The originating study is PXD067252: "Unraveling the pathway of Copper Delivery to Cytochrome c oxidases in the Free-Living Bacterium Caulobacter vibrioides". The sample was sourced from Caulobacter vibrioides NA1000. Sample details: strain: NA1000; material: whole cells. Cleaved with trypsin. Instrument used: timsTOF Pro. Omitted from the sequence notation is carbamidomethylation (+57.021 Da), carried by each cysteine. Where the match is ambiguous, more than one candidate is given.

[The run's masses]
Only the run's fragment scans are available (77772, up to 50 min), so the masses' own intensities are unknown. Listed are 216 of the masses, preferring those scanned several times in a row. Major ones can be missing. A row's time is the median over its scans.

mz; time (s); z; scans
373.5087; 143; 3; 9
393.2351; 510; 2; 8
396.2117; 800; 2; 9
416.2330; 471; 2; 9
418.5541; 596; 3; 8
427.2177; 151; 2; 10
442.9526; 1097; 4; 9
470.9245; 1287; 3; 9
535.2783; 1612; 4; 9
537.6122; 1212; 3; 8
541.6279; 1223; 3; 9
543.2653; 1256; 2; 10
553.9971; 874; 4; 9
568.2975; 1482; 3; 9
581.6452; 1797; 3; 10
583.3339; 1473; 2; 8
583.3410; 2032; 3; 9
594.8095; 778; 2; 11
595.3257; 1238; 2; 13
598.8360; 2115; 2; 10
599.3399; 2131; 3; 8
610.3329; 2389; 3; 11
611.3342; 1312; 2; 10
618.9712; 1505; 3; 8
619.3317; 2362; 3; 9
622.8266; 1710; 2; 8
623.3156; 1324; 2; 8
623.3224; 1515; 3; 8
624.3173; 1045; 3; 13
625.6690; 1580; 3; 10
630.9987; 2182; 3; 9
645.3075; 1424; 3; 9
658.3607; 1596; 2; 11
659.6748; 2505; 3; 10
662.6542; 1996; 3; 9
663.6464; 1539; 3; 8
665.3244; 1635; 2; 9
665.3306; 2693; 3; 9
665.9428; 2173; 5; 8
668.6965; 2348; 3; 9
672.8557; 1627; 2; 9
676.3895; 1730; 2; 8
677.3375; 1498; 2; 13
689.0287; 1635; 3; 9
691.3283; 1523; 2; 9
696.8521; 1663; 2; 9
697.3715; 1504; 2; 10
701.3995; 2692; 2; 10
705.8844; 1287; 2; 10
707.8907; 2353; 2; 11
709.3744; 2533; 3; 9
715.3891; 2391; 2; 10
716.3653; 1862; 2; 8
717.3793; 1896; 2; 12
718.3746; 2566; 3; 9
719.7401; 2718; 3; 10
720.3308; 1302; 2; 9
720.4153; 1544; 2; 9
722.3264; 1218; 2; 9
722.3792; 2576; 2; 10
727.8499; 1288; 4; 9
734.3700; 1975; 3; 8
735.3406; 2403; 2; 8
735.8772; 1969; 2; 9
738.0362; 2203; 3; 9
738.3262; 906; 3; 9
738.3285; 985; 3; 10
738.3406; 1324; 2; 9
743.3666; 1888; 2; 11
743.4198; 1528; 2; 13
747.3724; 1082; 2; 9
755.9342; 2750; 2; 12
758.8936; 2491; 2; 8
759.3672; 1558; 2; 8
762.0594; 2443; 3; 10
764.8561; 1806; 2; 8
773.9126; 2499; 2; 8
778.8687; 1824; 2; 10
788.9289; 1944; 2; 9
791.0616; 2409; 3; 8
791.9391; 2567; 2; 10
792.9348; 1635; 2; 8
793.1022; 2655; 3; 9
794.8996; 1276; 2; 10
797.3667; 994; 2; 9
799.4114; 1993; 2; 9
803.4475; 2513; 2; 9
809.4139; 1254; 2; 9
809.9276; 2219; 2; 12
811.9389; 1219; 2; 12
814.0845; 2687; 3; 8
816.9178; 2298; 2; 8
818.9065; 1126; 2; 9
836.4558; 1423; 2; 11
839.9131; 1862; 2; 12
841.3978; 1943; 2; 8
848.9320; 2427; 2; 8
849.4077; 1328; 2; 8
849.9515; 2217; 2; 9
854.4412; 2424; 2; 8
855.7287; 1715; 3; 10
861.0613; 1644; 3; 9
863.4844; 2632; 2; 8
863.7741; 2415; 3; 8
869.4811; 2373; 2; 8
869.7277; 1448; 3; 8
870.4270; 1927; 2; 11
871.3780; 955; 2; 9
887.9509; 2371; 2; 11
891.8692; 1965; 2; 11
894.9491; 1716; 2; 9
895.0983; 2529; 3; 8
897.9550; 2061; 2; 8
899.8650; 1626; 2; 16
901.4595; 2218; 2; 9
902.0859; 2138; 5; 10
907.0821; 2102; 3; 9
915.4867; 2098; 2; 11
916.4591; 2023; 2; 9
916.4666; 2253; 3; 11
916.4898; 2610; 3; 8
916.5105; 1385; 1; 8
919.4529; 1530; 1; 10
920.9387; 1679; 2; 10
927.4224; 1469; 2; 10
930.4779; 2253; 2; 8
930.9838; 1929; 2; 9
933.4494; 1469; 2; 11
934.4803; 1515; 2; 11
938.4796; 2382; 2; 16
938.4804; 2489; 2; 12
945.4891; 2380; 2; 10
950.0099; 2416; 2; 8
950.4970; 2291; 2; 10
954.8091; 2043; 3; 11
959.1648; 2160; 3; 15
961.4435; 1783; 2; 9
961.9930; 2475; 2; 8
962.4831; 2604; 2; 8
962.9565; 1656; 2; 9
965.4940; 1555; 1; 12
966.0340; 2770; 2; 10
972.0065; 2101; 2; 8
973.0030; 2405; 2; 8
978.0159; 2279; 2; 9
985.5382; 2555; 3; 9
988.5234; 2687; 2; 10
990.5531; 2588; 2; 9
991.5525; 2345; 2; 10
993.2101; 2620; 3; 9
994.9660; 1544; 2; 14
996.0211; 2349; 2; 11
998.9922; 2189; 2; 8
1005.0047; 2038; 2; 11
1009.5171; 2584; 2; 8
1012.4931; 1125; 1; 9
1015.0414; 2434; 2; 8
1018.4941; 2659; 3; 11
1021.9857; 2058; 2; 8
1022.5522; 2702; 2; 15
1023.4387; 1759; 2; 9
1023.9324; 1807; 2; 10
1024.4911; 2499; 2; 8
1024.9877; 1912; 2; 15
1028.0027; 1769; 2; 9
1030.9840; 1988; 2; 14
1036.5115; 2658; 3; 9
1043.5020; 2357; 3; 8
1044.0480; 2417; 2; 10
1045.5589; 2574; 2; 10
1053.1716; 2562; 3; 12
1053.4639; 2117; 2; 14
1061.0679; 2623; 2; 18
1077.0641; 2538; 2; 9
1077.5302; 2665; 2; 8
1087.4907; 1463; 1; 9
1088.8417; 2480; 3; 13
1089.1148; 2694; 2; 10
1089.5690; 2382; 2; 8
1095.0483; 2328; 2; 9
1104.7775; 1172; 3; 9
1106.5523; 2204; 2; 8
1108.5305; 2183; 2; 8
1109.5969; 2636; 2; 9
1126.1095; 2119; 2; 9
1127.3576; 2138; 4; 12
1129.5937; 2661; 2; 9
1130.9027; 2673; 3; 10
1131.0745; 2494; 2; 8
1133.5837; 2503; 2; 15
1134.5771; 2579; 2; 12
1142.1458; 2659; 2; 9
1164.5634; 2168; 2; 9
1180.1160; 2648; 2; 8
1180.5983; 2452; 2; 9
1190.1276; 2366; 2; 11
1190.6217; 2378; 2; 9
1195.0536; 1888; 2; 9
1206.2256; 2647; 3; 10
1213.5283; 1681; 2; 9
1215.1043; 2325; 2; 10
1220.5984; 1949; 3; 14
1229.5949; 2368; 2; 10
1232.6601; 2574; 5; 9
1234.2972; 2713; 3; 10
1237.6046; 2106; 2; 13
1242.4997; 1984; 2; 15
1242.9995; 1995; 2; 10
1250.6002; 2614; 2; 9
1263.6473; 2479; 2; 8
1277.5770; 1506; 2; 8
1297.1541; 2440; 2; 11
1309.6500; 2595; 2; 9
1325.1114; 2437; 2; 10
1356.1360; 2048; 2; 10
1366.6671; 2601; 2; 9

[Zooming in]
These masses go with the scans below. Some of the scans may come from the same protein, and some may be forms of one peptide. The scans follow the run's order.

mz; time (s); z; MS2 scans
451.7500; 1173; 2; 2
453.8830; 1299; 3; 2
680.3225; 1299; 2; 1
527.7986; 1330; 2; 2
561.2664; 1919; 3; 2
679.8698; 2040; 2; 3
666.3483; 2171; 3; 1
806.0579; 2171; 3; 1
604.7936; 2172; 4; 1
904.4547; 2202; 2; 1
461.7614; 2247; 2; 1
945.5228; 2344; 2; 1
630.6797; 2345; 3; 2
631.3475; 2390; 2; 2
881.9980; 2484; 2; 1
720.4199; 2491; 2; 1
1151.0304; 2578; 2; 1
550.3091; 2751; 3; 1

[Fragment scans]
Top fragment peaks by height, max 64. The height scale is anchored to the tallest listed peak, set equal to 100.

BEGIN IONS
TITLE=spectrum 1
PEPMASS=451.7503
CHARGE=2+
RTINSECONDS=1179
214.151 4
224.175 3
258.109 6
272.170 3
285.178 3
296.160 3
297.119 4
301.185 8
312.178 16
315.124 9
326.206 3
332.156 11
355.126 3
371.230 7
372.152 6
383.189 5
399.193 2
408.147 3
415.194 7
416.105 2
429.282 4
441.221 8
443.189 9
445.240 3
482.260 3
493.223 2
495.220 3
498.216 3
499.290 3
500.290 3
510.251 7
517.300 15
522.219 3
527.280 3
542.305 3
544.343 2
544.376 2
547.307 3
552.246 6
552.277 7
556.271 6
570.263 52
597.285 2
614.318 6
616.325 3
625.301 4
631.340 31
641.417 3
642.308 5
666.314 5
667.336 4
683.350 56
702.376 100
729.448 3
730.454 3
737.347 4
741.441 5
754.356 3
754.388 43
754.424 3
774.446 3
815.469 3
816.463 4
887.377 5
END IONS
Call: SLANEQLK - 0.99
Source protein: D-alanyl-D-alanine serine-type carboxypeptidase CrbA (crbA, A0A0H3C8K5)
Fragment matches:
371.23: y3-17
372.15: int. NEQ
443.19: int. ANEQ
498.22: b5-17
499.29: y4-18
517.30: y4
614.32: y5-17
625.30: b6-18
631.34: y5
702.38: y6
815.47: y7
Probably co-isolated: FAIEEHR, charge 2, m/z 451.23; its peaks: y2 312.18, y3 441.22, y4 570.26, y5 683.35, y6 754.39

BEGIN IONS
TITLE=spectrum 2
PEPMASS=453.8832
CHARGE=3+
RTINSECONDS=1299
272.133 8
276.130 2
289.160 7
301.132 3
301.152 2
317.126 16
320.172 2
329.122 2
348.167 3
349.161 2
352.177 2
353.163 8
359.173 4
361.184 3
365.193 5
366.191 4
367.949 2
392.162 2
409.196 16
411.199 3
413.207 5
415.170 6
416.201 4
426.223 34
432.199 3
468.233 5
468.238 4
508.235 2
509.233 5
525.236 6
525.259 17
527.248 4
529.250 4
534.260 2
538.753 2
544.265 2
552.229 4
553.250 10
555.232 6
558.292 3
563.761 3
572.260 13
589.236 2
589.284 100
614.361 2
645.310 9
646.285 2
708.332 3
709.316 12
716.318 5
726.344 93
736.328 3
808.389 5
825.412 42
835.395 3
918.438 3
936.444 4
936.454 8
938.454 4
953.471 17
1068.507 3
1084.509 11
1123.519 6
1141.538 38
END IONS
Call: AFGMQVHYHNR - 0.99
Source protein: Gluconate 2-dehydrogenase/glyoxylate reductase/hydroxypyruvate reductase (CCNA_03838, A0A0H3CE75)
Fragment matches:
272.13: y2-17
276.13: b3
289.16: y2
301.13: int. HY
317.13: int. GMQ
359.17: int. MQV
365.19: int. QVH
409.20: y3-17
413.21: y6(2+)
415.17: int. YHN
426.22: y3
527.25: b9-18(2+)
552.23: int. HYHN
572.26: y4-17
589.28: y4
709.32: y5-17
726.34: y5
808.39: y6-17
825.41: y6
936.44: y7-17
953.47: y7
1084.51: y8
1141.54: y9

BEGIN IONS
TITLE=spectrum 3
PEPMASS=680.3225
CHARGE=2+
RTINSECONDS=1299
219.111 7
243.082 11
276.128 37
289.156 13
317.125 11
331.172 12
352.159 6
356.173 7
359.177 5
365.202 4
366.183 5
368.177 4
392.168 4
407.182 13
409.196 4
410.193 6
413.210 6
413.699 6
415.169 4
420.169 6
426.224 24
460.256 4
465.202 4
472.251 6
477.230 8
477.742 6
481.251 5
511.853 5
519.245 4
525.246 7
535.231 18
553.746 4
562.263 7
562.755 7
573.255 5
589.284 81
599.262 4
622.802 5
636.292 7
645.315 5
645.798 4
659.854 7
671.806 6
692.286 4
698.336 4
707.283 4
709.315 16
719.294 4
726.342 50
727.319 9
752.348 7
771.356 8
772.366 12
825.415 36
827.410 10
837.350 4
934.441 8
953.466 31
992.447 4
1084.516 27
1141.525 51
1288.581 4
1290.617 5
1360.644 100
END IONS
The same neutral mass as scan 2, at another charge and at about the same time. The peaks in common include scan 2's y3, y4, y5, y6, y6(2+), y7, y8 and y9.
Call: AFGMQVHYHNR - 0.99
Source protein: Gluconate 2-dehydrogenase/glyoxylate reductase/hydroxypyruvate reductase (CCNA_03838, A0A0H3CE75)
Fragment matches:
219.11: b2
317.13: int. GMQ
359.18: int. MQV
407.18: b4
409.20: y3-17
413.21: y6(2+)
415.17: int. YHN
426.22: y3
477.23: y7(2+)
535.23: b5
562.76: y9-17(2+)
589.28: y4
636.29: y10-17(2+)
671.81: parent-17(2+)
709.32: y5-17
726.34: y5
771.36: b7
825.42: y6
934.44: b8
953.47: y7
1084.52: y8
1141.53: y9
1288.58: y10

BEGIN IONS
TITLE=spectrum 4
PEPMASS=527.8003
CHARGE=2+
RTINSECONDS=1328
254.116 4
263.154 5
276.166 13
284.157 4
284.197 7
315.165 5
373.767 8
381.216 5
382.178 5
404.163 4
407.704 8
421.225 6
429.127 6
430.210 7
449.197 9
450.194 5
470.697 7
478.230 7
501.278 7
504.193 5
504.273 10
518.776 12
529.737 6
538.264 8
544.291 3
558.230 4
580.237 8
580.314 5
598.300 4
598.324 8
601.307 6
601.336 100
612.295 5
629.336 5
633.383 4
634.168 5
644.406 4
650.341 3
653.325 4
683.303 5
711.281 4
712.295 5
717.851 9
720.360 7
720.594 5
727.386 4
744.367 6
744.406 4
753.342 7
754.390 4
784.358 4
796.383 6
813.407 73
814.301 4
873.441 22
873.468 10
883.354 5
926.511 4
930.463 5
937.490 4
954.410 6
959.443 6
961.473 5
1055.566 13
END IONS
Call: KLPDPVETR - 0.99
Source protein: Gluconate 2-dehydrogenase/glyoxylate reductase/hydroxypyruvate reductase (CCNA_03838, A0A0H3CE75)
Fragment matches:
276.17: y2
381.22: b7-18(2+)
504.27: y4
601.34: y5
796.38: y7-17
813.41: y7
926.51: y8

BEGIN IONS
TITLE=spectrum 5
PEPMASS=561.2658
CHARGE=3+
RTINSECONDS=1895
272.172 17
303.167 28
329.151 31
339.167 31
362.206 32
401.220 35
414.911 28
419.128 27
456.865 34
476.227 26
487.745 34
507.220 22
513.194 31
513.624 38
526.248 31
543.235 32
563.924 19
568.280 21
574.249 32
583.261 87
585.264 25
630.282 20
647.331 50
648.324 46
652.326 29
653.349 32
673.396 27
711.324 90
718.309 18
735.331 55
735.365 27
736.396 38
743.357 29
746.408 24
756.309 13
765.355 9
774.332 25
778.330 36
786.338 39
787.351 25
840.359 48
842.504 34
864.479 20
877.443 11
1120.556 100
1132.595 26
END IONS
Call: LVSDAEGAVEGAGGM(+15.99)FR - 0.90
Source protein: D-alanyl-D-alanine serine-type carboxypeptidase CrbA (crbA, A0A0H3C8K5)
Fragment matches:
526.25: y4
583.26: y5
711.32: y7
735.33: y15(2+)
743.36: b8
840.36: y8

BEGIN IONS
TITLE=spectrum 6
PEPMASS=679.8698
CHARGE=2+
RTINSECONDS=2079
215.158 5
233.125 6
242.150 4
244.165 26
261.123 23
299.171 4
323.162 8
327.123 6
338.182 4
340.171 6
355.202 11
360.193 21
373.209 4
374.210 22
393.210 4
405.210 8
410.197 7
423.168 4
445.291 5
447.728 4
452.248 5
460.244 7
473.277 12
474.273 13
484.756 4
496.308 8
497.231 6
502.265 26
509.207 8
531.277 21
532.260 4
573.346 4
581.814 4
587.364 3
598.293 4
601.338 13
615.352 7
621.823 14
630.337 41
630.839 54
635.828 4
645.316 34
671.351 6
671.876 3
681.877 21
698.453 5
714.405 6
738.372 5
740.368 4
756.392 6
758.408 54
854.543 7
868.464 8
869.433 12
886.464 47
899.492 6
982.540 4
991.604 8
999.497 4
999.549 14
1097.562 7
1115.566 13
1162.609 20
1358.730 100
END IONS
Call: VPYLQLNASEPK - 0.99
Source protein: D-alanyl-D-alanine serine-type carboxypeptidase CrbA (crbA, A0A0H3C8K5)
Fragment matches:
242.15: int. LQ
244.17: y2
261.12: int. PY
299.17: int. LNA
323.16: y6(2+)
355.20: y3-18
360.19: b3
373.21: y3
374.21: int. PYL
460.24: y4
473.28: b4
502.27: int. PYLQ
531.28: y5
581.81: y10(2+)
601.34: b5
615.35: int. PYLQL
621.82: y11-17(2+)
630.34: y11(2+)
630.84: y11(2+) M+1
645.32: y6
671.35: parent-17(2+)
714.41: b6
758.41: y7
868.46: y8-18
869.43: y8-17
886.46: y8
899.49: b8
982.54: y9-17
999.55: y9
1097.56: b10-18
1115.57: b10
1162.61: y10
1358.73: parent

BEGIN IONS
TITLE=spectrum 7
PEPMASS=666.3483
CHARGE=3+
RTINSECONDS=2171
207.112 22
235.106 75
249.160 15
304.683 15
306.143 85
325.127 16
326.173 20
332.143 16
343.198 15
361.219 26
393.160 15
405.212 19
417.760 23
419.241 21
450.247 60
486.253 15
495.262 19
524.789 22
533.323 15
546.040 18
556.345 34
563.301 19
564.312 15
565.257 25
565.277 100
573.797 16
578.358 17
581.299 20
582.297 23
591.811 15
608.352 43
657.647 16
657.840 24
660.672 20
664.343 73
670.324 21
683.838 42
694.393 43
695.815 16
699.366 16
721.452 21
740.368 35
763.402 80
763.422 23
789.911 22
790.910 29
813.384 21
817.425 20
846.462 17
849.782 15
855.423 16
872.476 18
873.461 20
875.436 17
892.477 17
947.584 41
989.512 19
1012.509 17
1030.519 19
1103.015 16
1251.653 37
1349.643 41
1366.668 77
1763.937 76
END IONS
Call: YAAIVIDANSGEVLYDKR - 0.90
Source protein: D-alanyl-D-alanine serine-type carboxypeptidase CrbA (crbA, A0A0H3C8K5)
Fragment matches:
207.11: a2
235.11: b2
306.14: b3
563.30: y4-18
581.30: y4
582.30: y10-17(2+)
660.67: parent-17(3+)
683.84: y12(2+)
694.39: y5
740.37: y13(2+)
789.91: y14(2+)
846.46: y15(2+)
873.46: y16-17(2+)
1251.65: y11
1349.64: y12-17
1366.67: y12
Probably co-isolated: KQLTHLLIYNNGEHPHQAQNPEVVDFAGR, charge 5, m/z 665.94; its peaks: y4 450.25, y5 565.28, b5 608.35, y6 664.34, y9 989.51

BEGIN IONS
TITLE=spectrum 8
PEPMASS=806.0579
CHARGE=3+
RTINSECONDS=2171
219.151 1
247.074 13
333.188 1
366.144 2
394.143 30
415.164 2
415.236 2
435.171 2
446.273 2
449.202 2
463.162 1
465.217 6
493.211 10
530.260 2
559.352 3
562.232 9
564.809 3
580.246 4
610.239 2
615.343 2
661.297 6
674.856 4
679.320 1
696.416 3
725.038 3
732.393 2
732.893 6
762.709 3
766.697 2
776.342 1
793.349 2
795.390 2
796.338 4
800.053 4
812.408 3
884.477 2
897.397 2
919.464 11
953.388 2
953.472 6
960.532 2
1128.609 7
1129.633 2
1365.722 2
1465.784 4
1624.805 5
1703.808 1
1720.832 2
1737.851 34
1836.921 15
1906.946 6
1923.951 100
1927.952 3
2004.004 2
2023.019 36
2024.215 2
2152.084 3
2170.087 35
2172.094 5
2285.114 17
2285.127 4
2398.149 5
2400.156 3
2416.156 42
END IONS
Call: MDFVSVNCPHTPATYHLLSAR - 0.99
Source protein: Gluconate 2-dehydrogenase/glyoxylate reductase/hydroxypyruvate reductase (CCNA_03838, A0A0H3CE75)
Fragment matches:
247.07: b2
333.19: y3
366.14: a3
394.14: b3
446.27: y4
449.20: int. DFVS
465.22: a4
493.21: b4
559.35: y5
562.23: b5-18
564.81: y10(2+)
580.25: b5
615.34: y11(2+)
661.30: b6-18
674.86: y12-18(2+)
679.32: b6
696.42: y6
732.39: y13(2+)
793.35: b7
800.05: parent-18(3+)
812.41: y14(2+)
953.39: b8
953.47: y17-18(2+)
960.53: y8
1128.61: y10
1720.83: y15-17
1737.85: y15
1836.92: y16
1906.95: y17-17
1923.95: y17
2023.02: y18
2152.08: y19-18
2170.09: y19
2285.11: y20
2416.16: parent

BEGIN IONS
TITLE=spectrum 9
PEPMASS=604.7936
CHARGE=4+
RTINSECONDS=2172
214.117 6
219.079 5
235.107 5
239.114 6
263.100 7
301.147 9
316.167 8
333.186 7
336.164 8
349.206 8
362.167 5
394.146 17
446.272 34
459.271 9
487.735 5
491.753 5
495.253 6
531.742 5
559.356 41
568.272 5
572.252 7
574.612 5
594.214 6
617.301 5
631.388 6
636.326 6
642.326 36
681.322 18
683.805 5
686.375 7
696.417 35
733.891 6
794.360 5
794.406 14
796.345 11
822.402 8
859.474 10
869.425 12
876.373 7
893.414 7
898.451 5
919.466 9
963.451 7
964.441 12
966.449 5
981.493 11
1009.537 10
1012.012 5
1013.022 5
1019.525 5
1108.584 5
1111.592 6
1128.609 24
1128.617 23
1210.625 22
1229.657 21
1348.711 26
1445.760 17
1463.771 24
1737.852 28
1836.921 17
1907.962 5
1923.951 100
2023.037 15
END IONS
The same neutral mass as scan 8, at another charge and at about the same time. Shared peaks include that scan's y4, y5, y6, y10, y15, y16, y17 and y18.
Call: MDFVSVNCPHTPATYHLLSAR - 0.99
Source protein: Gluconate 2-dehydrogenase/glyoxylate reductase/hydroxypyruvate reductase (CCNA_03838, A0A0H3CE75)
Fragment matches:
214.12: int. VN
219.08: a2
235.11: int. DF-28
239.11: int. HT
263.10: int. DF
316.17: y3-17
333.19: y3
336.16: int. PHT
394.15: b3
446.27: y4
559.36: y5
696.42: y6
859.47: y7
869.43: y15(2+)
1012.01: y18(2+)
1111.59: y10-17
1128.62: y10
1229.66: y11
1348.71: y12-18
1445.76: y13-18
1463.77: y13
1737.85: y15
1836.92: y16
1923.95: y17
2023.04: y18

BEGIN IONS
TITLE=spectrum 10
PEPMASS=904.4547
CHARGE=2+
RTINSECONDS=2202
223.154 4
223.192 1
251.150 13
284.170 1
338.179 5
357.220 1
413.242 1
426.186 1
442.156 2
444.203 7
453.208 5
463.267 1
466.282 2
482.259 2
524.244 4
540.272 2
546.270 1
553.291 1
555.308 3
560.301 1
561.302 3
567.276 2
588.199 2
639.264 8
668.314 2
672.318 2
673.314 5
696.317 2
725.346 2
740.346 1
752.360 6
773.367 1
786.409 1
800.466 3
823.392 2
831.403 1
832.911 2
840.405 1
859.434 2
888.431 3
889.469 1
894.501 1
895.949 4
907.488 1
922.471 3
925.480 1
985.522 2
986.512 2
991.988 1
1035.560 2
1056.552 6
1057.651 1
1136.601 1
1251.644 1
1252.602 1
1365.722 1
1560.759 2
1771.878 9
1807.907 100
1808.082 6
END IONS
Call: HISDADIAVLTDLCHK - 0.99
Source protein: Pyridoxine 5'-phosphate synthase (pdxJ, B8H623)
Fragment matches:
223.15: a2
251.15: b2
284.17: y2
338.18: b3
444.20: y3
453.21: b4
524.24: b5
639.26: b6
672.32: y5
752.36: b7
773.37: y6
823.39: b8
831.40: b15(2+)
895.95: parent-17(2+)
922.47: b9
985.52: y8
1035.56: b10
1056.55: y9
1136.60: b11
1251.64: b12
1807.91: parent

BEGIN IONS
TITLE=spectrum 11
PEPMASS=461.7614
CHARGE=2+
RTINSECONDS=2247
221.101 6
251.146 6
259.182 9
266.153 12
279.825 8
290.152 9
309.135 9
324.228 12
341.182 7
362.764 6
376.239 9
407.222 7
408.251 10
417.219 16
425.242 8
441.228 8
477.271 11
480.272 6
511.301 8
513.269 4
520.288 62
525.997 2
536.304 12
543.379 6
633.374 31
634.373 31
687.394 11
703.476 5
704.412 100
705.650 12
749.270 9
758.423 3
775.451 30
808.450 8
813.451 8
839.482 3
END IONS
Call: FAALMTLR - 0.99
Source protein: D-alanyl-D-alanine serine-type carboxypeptidase CrbA (crbA, A0A0H3C8K5)
Fragment matches:
290.15: b3
417.22: int. ALMT
520.29: y4
633.37: y5
687.39: y6-17
704.41: y6
758.42: y7-17
775.45: y7

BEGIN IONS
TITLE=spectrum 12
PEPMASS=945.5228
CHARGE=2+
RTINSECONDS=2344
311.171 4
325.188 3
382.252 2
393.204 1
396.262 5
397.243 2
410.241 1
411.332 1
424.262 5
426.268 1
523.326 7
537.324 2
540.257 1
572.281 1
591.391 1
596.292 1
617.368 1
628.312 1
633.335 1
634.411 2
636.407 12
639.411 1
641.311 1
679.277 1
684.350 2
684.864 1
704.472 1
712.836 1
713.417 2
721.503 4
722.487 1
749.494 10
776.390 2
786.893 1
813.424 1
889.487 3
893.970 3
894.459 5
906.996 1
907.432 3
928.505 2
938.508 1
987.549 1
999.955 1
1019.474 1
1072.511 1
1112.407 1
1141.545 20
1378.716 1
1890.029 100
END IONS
Call: LPNVVLLPHMGSATVEGR - 0.90
Source protein: Gluconate 2-dehydrogenase/glyoxylate reductase/hydroxypyruvate reductase (CCNA_03838, A0A0H3CE75)
Fragment matches:
311.17: int. PNV
325.19: b3
410.24: int. PNVV
523.33: b5
636.41: b6
721.50: a7
749.49: b7
776.39: y8
907.43: y9
1141.55: y11
1890.03: parent

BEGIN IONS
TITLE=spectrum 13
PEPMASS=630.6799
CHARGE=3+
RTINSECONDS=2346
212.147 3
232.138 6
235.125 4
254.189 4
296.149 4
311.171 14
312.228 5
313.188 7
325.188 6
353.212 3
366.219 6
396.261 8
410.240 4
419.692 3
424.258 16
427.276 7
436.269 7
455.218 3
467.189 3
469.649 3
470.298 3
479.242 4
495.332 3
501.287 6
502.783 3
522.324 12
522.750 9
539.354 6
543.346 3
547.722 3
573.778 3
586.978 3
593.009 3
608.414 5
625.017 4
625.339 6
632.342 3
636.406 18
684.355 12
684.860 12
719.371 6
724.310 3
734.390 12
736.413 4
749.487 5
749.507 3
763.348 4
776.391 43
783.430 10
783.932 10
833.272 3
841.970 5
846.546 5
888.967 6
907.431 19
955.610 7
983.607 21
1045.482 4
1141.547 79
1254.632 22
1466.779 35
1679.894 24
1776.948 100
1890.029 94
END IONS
The same neutral mass as scan 12, at another charge and at about the same time. The peaks in common include that scan's b3, b6, b7, y8, y9 and y11.
Call: LPNVVLLPHMGSATVEGR - 0.99
Source protein: Gluconate 2-dehydrogenase/glyoxylate reductase/hydroxypyruvate reductase (CCNA_03838, A0A0H3CE75)
Fragment matches:
232.14: y2
311.17: int. PNV
312.23: int. VVL
313.19: int. NVV
325.19: b3
396.26: a4
410.24: int. PNVV
424.26: b4
479.24: int. LPHM
522.75: y10(2+)
608.41: a6
632.34: y6
636.41: b6
684.36: y13(2+)
684.86: y13(2+) M+1
719.37: y7
749.49: b7
776.39: y8
783.43: y15(2+)
783.93: y15(2+) M+1
846.55: b8
888.97: y17(2+)
907.43: y9
955.61: a9
983.61: b9
1141.55: y11
1254.63: y12
1466.78: y14
1679.89: y16
1776.95: y17
1890.03: parent

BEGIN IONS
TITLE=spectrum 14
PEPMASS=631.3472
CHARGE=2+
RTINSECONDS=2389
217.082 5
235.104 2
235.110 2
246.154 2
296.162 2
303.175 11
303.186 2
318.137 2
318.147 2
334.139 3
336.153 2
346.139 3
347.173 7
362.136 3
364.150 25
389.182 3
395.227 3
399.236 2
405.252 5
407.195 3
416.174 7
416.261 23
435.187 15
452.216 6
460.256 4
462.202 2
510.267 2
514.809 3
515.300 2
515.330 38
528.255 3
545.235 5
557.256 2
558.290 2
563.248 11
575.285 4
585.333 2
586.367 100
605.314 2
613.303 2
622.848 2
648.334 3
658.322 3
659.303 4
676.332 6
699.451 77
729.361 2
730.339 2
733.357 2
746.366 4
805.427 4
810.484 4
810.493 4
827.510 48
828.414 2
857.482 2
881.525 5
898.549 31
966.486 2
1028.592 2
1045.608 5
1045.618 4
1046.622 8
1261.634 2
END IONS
Call: TDFAQLAVLGAR - 0.99
Source protein: ADP-heptose--LPS heptosyltransferase (CCNA_01103, A0A0H3C7B3)
Fragment matches:
217.08: b2
246.15: y2
303.18: y3
334.14: int. DFA
336.15: a3
346.14: b3-18
347.17: int. FAQ
364.15: b3
399.24: y4-17
407.20: a4
416.26: y4
435.19: b4
460.26: int. FAQL
462.20: int. DFAQ
515.33: y5
545.24: b5-18
563.25: b5
586.37: y6
648.33: a6
658.32: b6-18
659.30: b6-17
676.33: b6
699.45: y7
729.36: b7-18
730.34: b7-17
810.48: y8-17
827.51: y8
881.53: y9-17
898.55: y9
1028.59: y10-17
1045.62: y10

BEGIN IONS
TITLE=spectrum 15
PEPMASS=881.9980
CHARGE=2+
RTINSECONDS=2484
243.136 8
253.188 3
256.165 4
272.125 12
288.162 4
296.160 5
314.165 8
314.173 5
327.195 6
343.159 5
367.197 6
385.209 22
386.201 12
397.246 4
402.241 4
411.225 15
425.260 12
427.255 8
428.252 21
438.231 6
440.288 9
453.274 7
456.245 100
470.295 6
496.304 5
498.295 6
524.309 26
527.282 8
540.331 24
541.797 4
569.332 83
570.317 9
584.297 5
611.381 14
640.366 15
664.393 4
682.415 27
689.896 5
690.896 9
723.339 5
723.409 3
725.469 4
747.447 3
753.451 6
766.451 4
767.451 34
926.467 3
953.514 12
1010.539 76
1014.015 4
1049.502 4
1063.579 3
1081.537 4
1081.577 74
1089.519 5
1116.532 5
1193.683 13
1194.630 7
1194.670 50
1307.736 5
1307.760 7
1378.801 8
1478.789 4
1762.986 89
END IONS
Call: AAELALIAGADGITAHLR - 0.99
Source protein: Pyridoxine 5'-phosphate synthase (pdxJ, B8H623)
Fragment matches:
243.14: int. EL
272.13: b3
296.16: int. AEL-18
314.17: int. AEL
367.20: b4-18
385.21: b4
425.26: y3
427.26: int. ELAL
428.25: a5
438.23: b5-18
456.25: b5
496.30: y4
569.33: b6
664.39: b7-18
682.42: b7
689.90: y14(2+)
753.45: b8
767.45: y7
953.51: y9
1010.54: y10
1063.58: y11-18
1081.58: y11
1194.67: y12
1307.74: y13
1378.80: y14
1762.99: parent

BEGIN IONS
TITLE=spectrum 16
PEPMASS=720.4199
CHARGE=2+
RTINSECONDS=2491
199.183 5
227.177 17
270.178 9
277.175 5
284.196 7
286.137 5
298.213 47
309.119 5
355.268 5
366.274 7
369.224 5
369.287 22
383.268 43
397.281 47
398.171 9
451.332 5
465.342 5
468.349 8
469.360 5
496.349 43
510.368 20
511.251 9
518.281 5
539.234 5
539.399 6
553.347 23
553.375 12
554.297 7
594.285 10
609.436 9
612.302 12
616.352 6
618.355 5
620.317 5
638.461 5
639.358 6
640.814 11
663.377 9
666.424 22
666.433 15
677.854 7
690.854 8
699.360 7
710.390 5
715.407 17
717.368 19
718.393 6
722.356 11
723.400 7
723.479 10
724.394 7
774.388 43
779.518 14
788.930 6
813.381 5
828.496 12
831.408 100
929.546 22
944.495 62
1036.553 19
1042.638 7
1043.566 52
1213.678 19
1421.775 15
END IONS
Call: LIAVVLGGPSTAWR - 0.99
Source protein: D-alanyl-D-alanine serine-type carboxypeptidase CrbA (crbA, A0A0H3C8K5)
Fragment matches:
199.18: a2
227.18: b2
284.20: int. IAV
298.21: b3
369.29: a4
383.27: int. IAVV
397.28: b4
496.35: b5
609.44: b6
620.32: y5
699.36: y6-18
717.37: y6
723.48: b8
774.39: y7
831.41: y8
944.50: y9
1043.57: y10
1213.68: y12
Probably co-isolated: VDAVISHNSIDQVILIAPPR, charge 3, m/z 719.74; its peaks: y3 369.22, y5 553.35, y6 666.43, y7 779.52

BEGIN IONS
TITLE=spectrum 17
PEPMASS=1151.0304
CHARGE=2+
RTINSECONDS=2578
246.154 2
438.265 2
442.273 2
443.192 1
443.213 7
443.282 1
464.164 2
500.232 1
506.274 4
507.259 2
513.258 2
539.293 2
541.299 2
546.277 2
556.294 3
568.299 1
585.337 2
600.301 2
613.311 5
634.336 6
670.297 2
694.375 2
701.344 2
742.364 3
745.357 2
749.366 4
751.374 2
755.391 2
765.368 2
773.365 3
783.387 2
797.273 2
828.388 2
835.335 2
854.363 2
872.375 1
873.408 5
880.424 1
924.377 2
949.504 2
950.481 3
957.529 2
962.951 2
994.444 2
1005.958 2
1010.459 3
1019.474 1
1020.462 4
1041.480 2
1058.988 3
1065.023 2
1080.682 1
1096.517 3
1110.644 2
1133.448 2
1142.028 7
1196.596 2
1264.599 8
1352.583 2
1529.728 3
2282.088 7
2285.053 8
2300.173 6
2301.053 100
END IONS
Call: IAEELGCTYWESLDQM(+15.99)LAR - 0.99
Source protein: Gluconate 2-dehydrogenase/glyoxylate reductase/hydroxypyruvate reductase (CCNA_03838, A0A0H3CE75)
Fragment matches:
246.15: y2
443.21: b4
506.27: y4
556.29: b5
613.31: b6
634.34: y5
749.37: y6
994.44: y16(2+)
1058.99: y17(2+)
1142.03: parent-18(2+)
1264.60: y10
1352.58: b11
2301.05: parent

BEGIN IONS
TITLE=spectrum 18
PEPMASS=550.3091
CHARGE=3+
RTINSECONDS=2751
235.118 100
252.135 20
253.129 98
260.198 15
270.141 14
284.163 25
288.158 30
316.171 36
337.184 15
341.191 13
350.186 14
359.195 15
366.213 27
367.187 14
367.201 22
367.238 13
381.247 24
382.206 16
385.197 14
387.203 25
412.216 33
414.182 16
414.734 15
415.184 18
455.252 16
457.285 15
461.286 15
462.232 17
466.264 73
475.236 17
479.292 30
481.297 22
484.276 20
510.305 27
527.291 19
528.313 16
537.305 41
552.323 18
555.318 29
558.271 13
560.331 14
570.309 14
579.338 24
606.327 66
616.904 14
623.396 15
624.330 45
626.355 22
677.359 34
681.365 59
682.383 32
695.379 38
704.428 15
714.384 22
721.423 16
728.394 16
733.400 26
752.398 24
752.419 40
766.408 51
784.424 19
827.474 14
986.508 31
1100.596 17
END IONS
Call: ALPVSTVASAAMALLPH - 0.90
Source protein: ADP-heptose--LPS heptosyltransferase (CCNA_01103, A0A0H3C7B3)
Fragment matches:
235.12: y2-18
253.13: y2
341.19: y6(2+)
366.21: y3
381.25: b4
461.29: y4-18
479.29: y4
681.37: y6
721.42: b8-18
752.42: y7

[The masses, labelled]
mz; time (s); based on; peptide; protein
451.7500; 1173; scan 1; SLANEQLK; crbA
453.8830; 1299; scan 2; AFGMQVHYHNR; Gluconate 2-dehydrogenase/glyoxylate reductase/hydroxypyruvate reductase (A0A0H3CE75)
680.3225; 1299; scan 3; AFGMQVHYHNR; Gluconate 2-dehydrogenase/glyoxylate reductase/hydroxypyruvate reductase (A0A0H3CE75)
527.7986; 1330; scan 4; KLPDPVETR; Gluconate 2-dehydrogenase/glyoxylate reductase/hydroxypyruvate reductase (A0A0H3CE75)
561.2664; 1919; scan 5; LVSDAEGAVEGAGGM(+15.99)FR; crbA
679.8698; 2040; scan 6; VPYLQLNASEPK; crbA
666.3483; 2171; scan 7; YAAIVIDANSGEVLYDKR; crbA
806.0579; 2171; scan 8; MDFVSVNCPHTPATYHLLSAR; Gluconate 2-dehydrogenase/glyoxylate reductase/hydroxypyruvate reductase (A0A0H3CE75)
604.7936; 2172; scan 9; MDFVSVNCPHTPATYHLLSAR; Gluconate 2-dehydrogenase/glyoxylate reductase/hydroxypyruvate reductase (A0A0H3CE75)
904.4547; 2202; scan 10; HISDADIAVLTDLCHK; pdxJ
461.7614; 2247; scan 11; FAALMTLR; crbA
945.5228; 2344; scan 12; LPNVVLLPHMGSATVEGR; Gluconate 2-dehydrogenase/glyoxylate reductase/hydroxypyruvate reductase (A0A0H3CE75)
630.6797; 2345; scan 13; LPNVVLLPHMGSATVEGR; Gluconate 2-dehydrogenase/glyoxylate reductase/hydroxypyruvate reductase (A0A0H3CE75)
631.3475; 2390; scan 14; TDFAQLAVLGAR; ADP-heptose--LPS heptosyltransferase (A0A0H3C7B3)
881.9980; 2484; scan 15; AAELALIAGADGITAHLR; pdxJ
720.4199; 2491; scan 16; LIAVVLGGPSTAWR; crbA
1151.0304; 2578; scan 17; IAEELGCTYWESLDQM(+15.99)LAR; Gluconate 2-dehydrogenase/glyoxylate reductase/hydroxypyruvate reductase (A0A0H3CE75)
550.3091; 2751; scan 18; ALPVSTVASAAMALLPH; ADP-heptose--LPS heptosyltransferase (A0A0H3C7B3)

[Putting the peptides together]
- Scans 1, 5, 6, 7, 11 and 16: 6 peptides of D-alanyl-D-alanine serine-type carboxypeptidase CrbA (crbA, A0A0H3C8K5). These scans cover residues 51-80, 168-175, 273-286, 389-396 and 405-421 of its 451 residues.
- Scans 2, 3, 4, 8, 9, 12, 13 and 17: 5 peptides of Gluconate 2-dehydrogenase/glyoxylate reductase/hydroxypyruvate reductase (CCNA_03838, A0A0H3CE75). These scans cover residues 13-21, 171-181, 188-227 and 282-299 of its 328 residues.
- Scans 10 and 15: 2 peptides of Pyridoxine 5'-phosphate synthase (pdxJ, B8H623). These scans cover residues 29-46 and 51-66 of its 254 residues.
- Scans 14 and 18: 2 peptides of ADP-heptose--LPS heptosyltransferase (CCNA_01103, A0A0H3C7B3). These scans cover residues 245-256 and 307-323 of its 323 residues.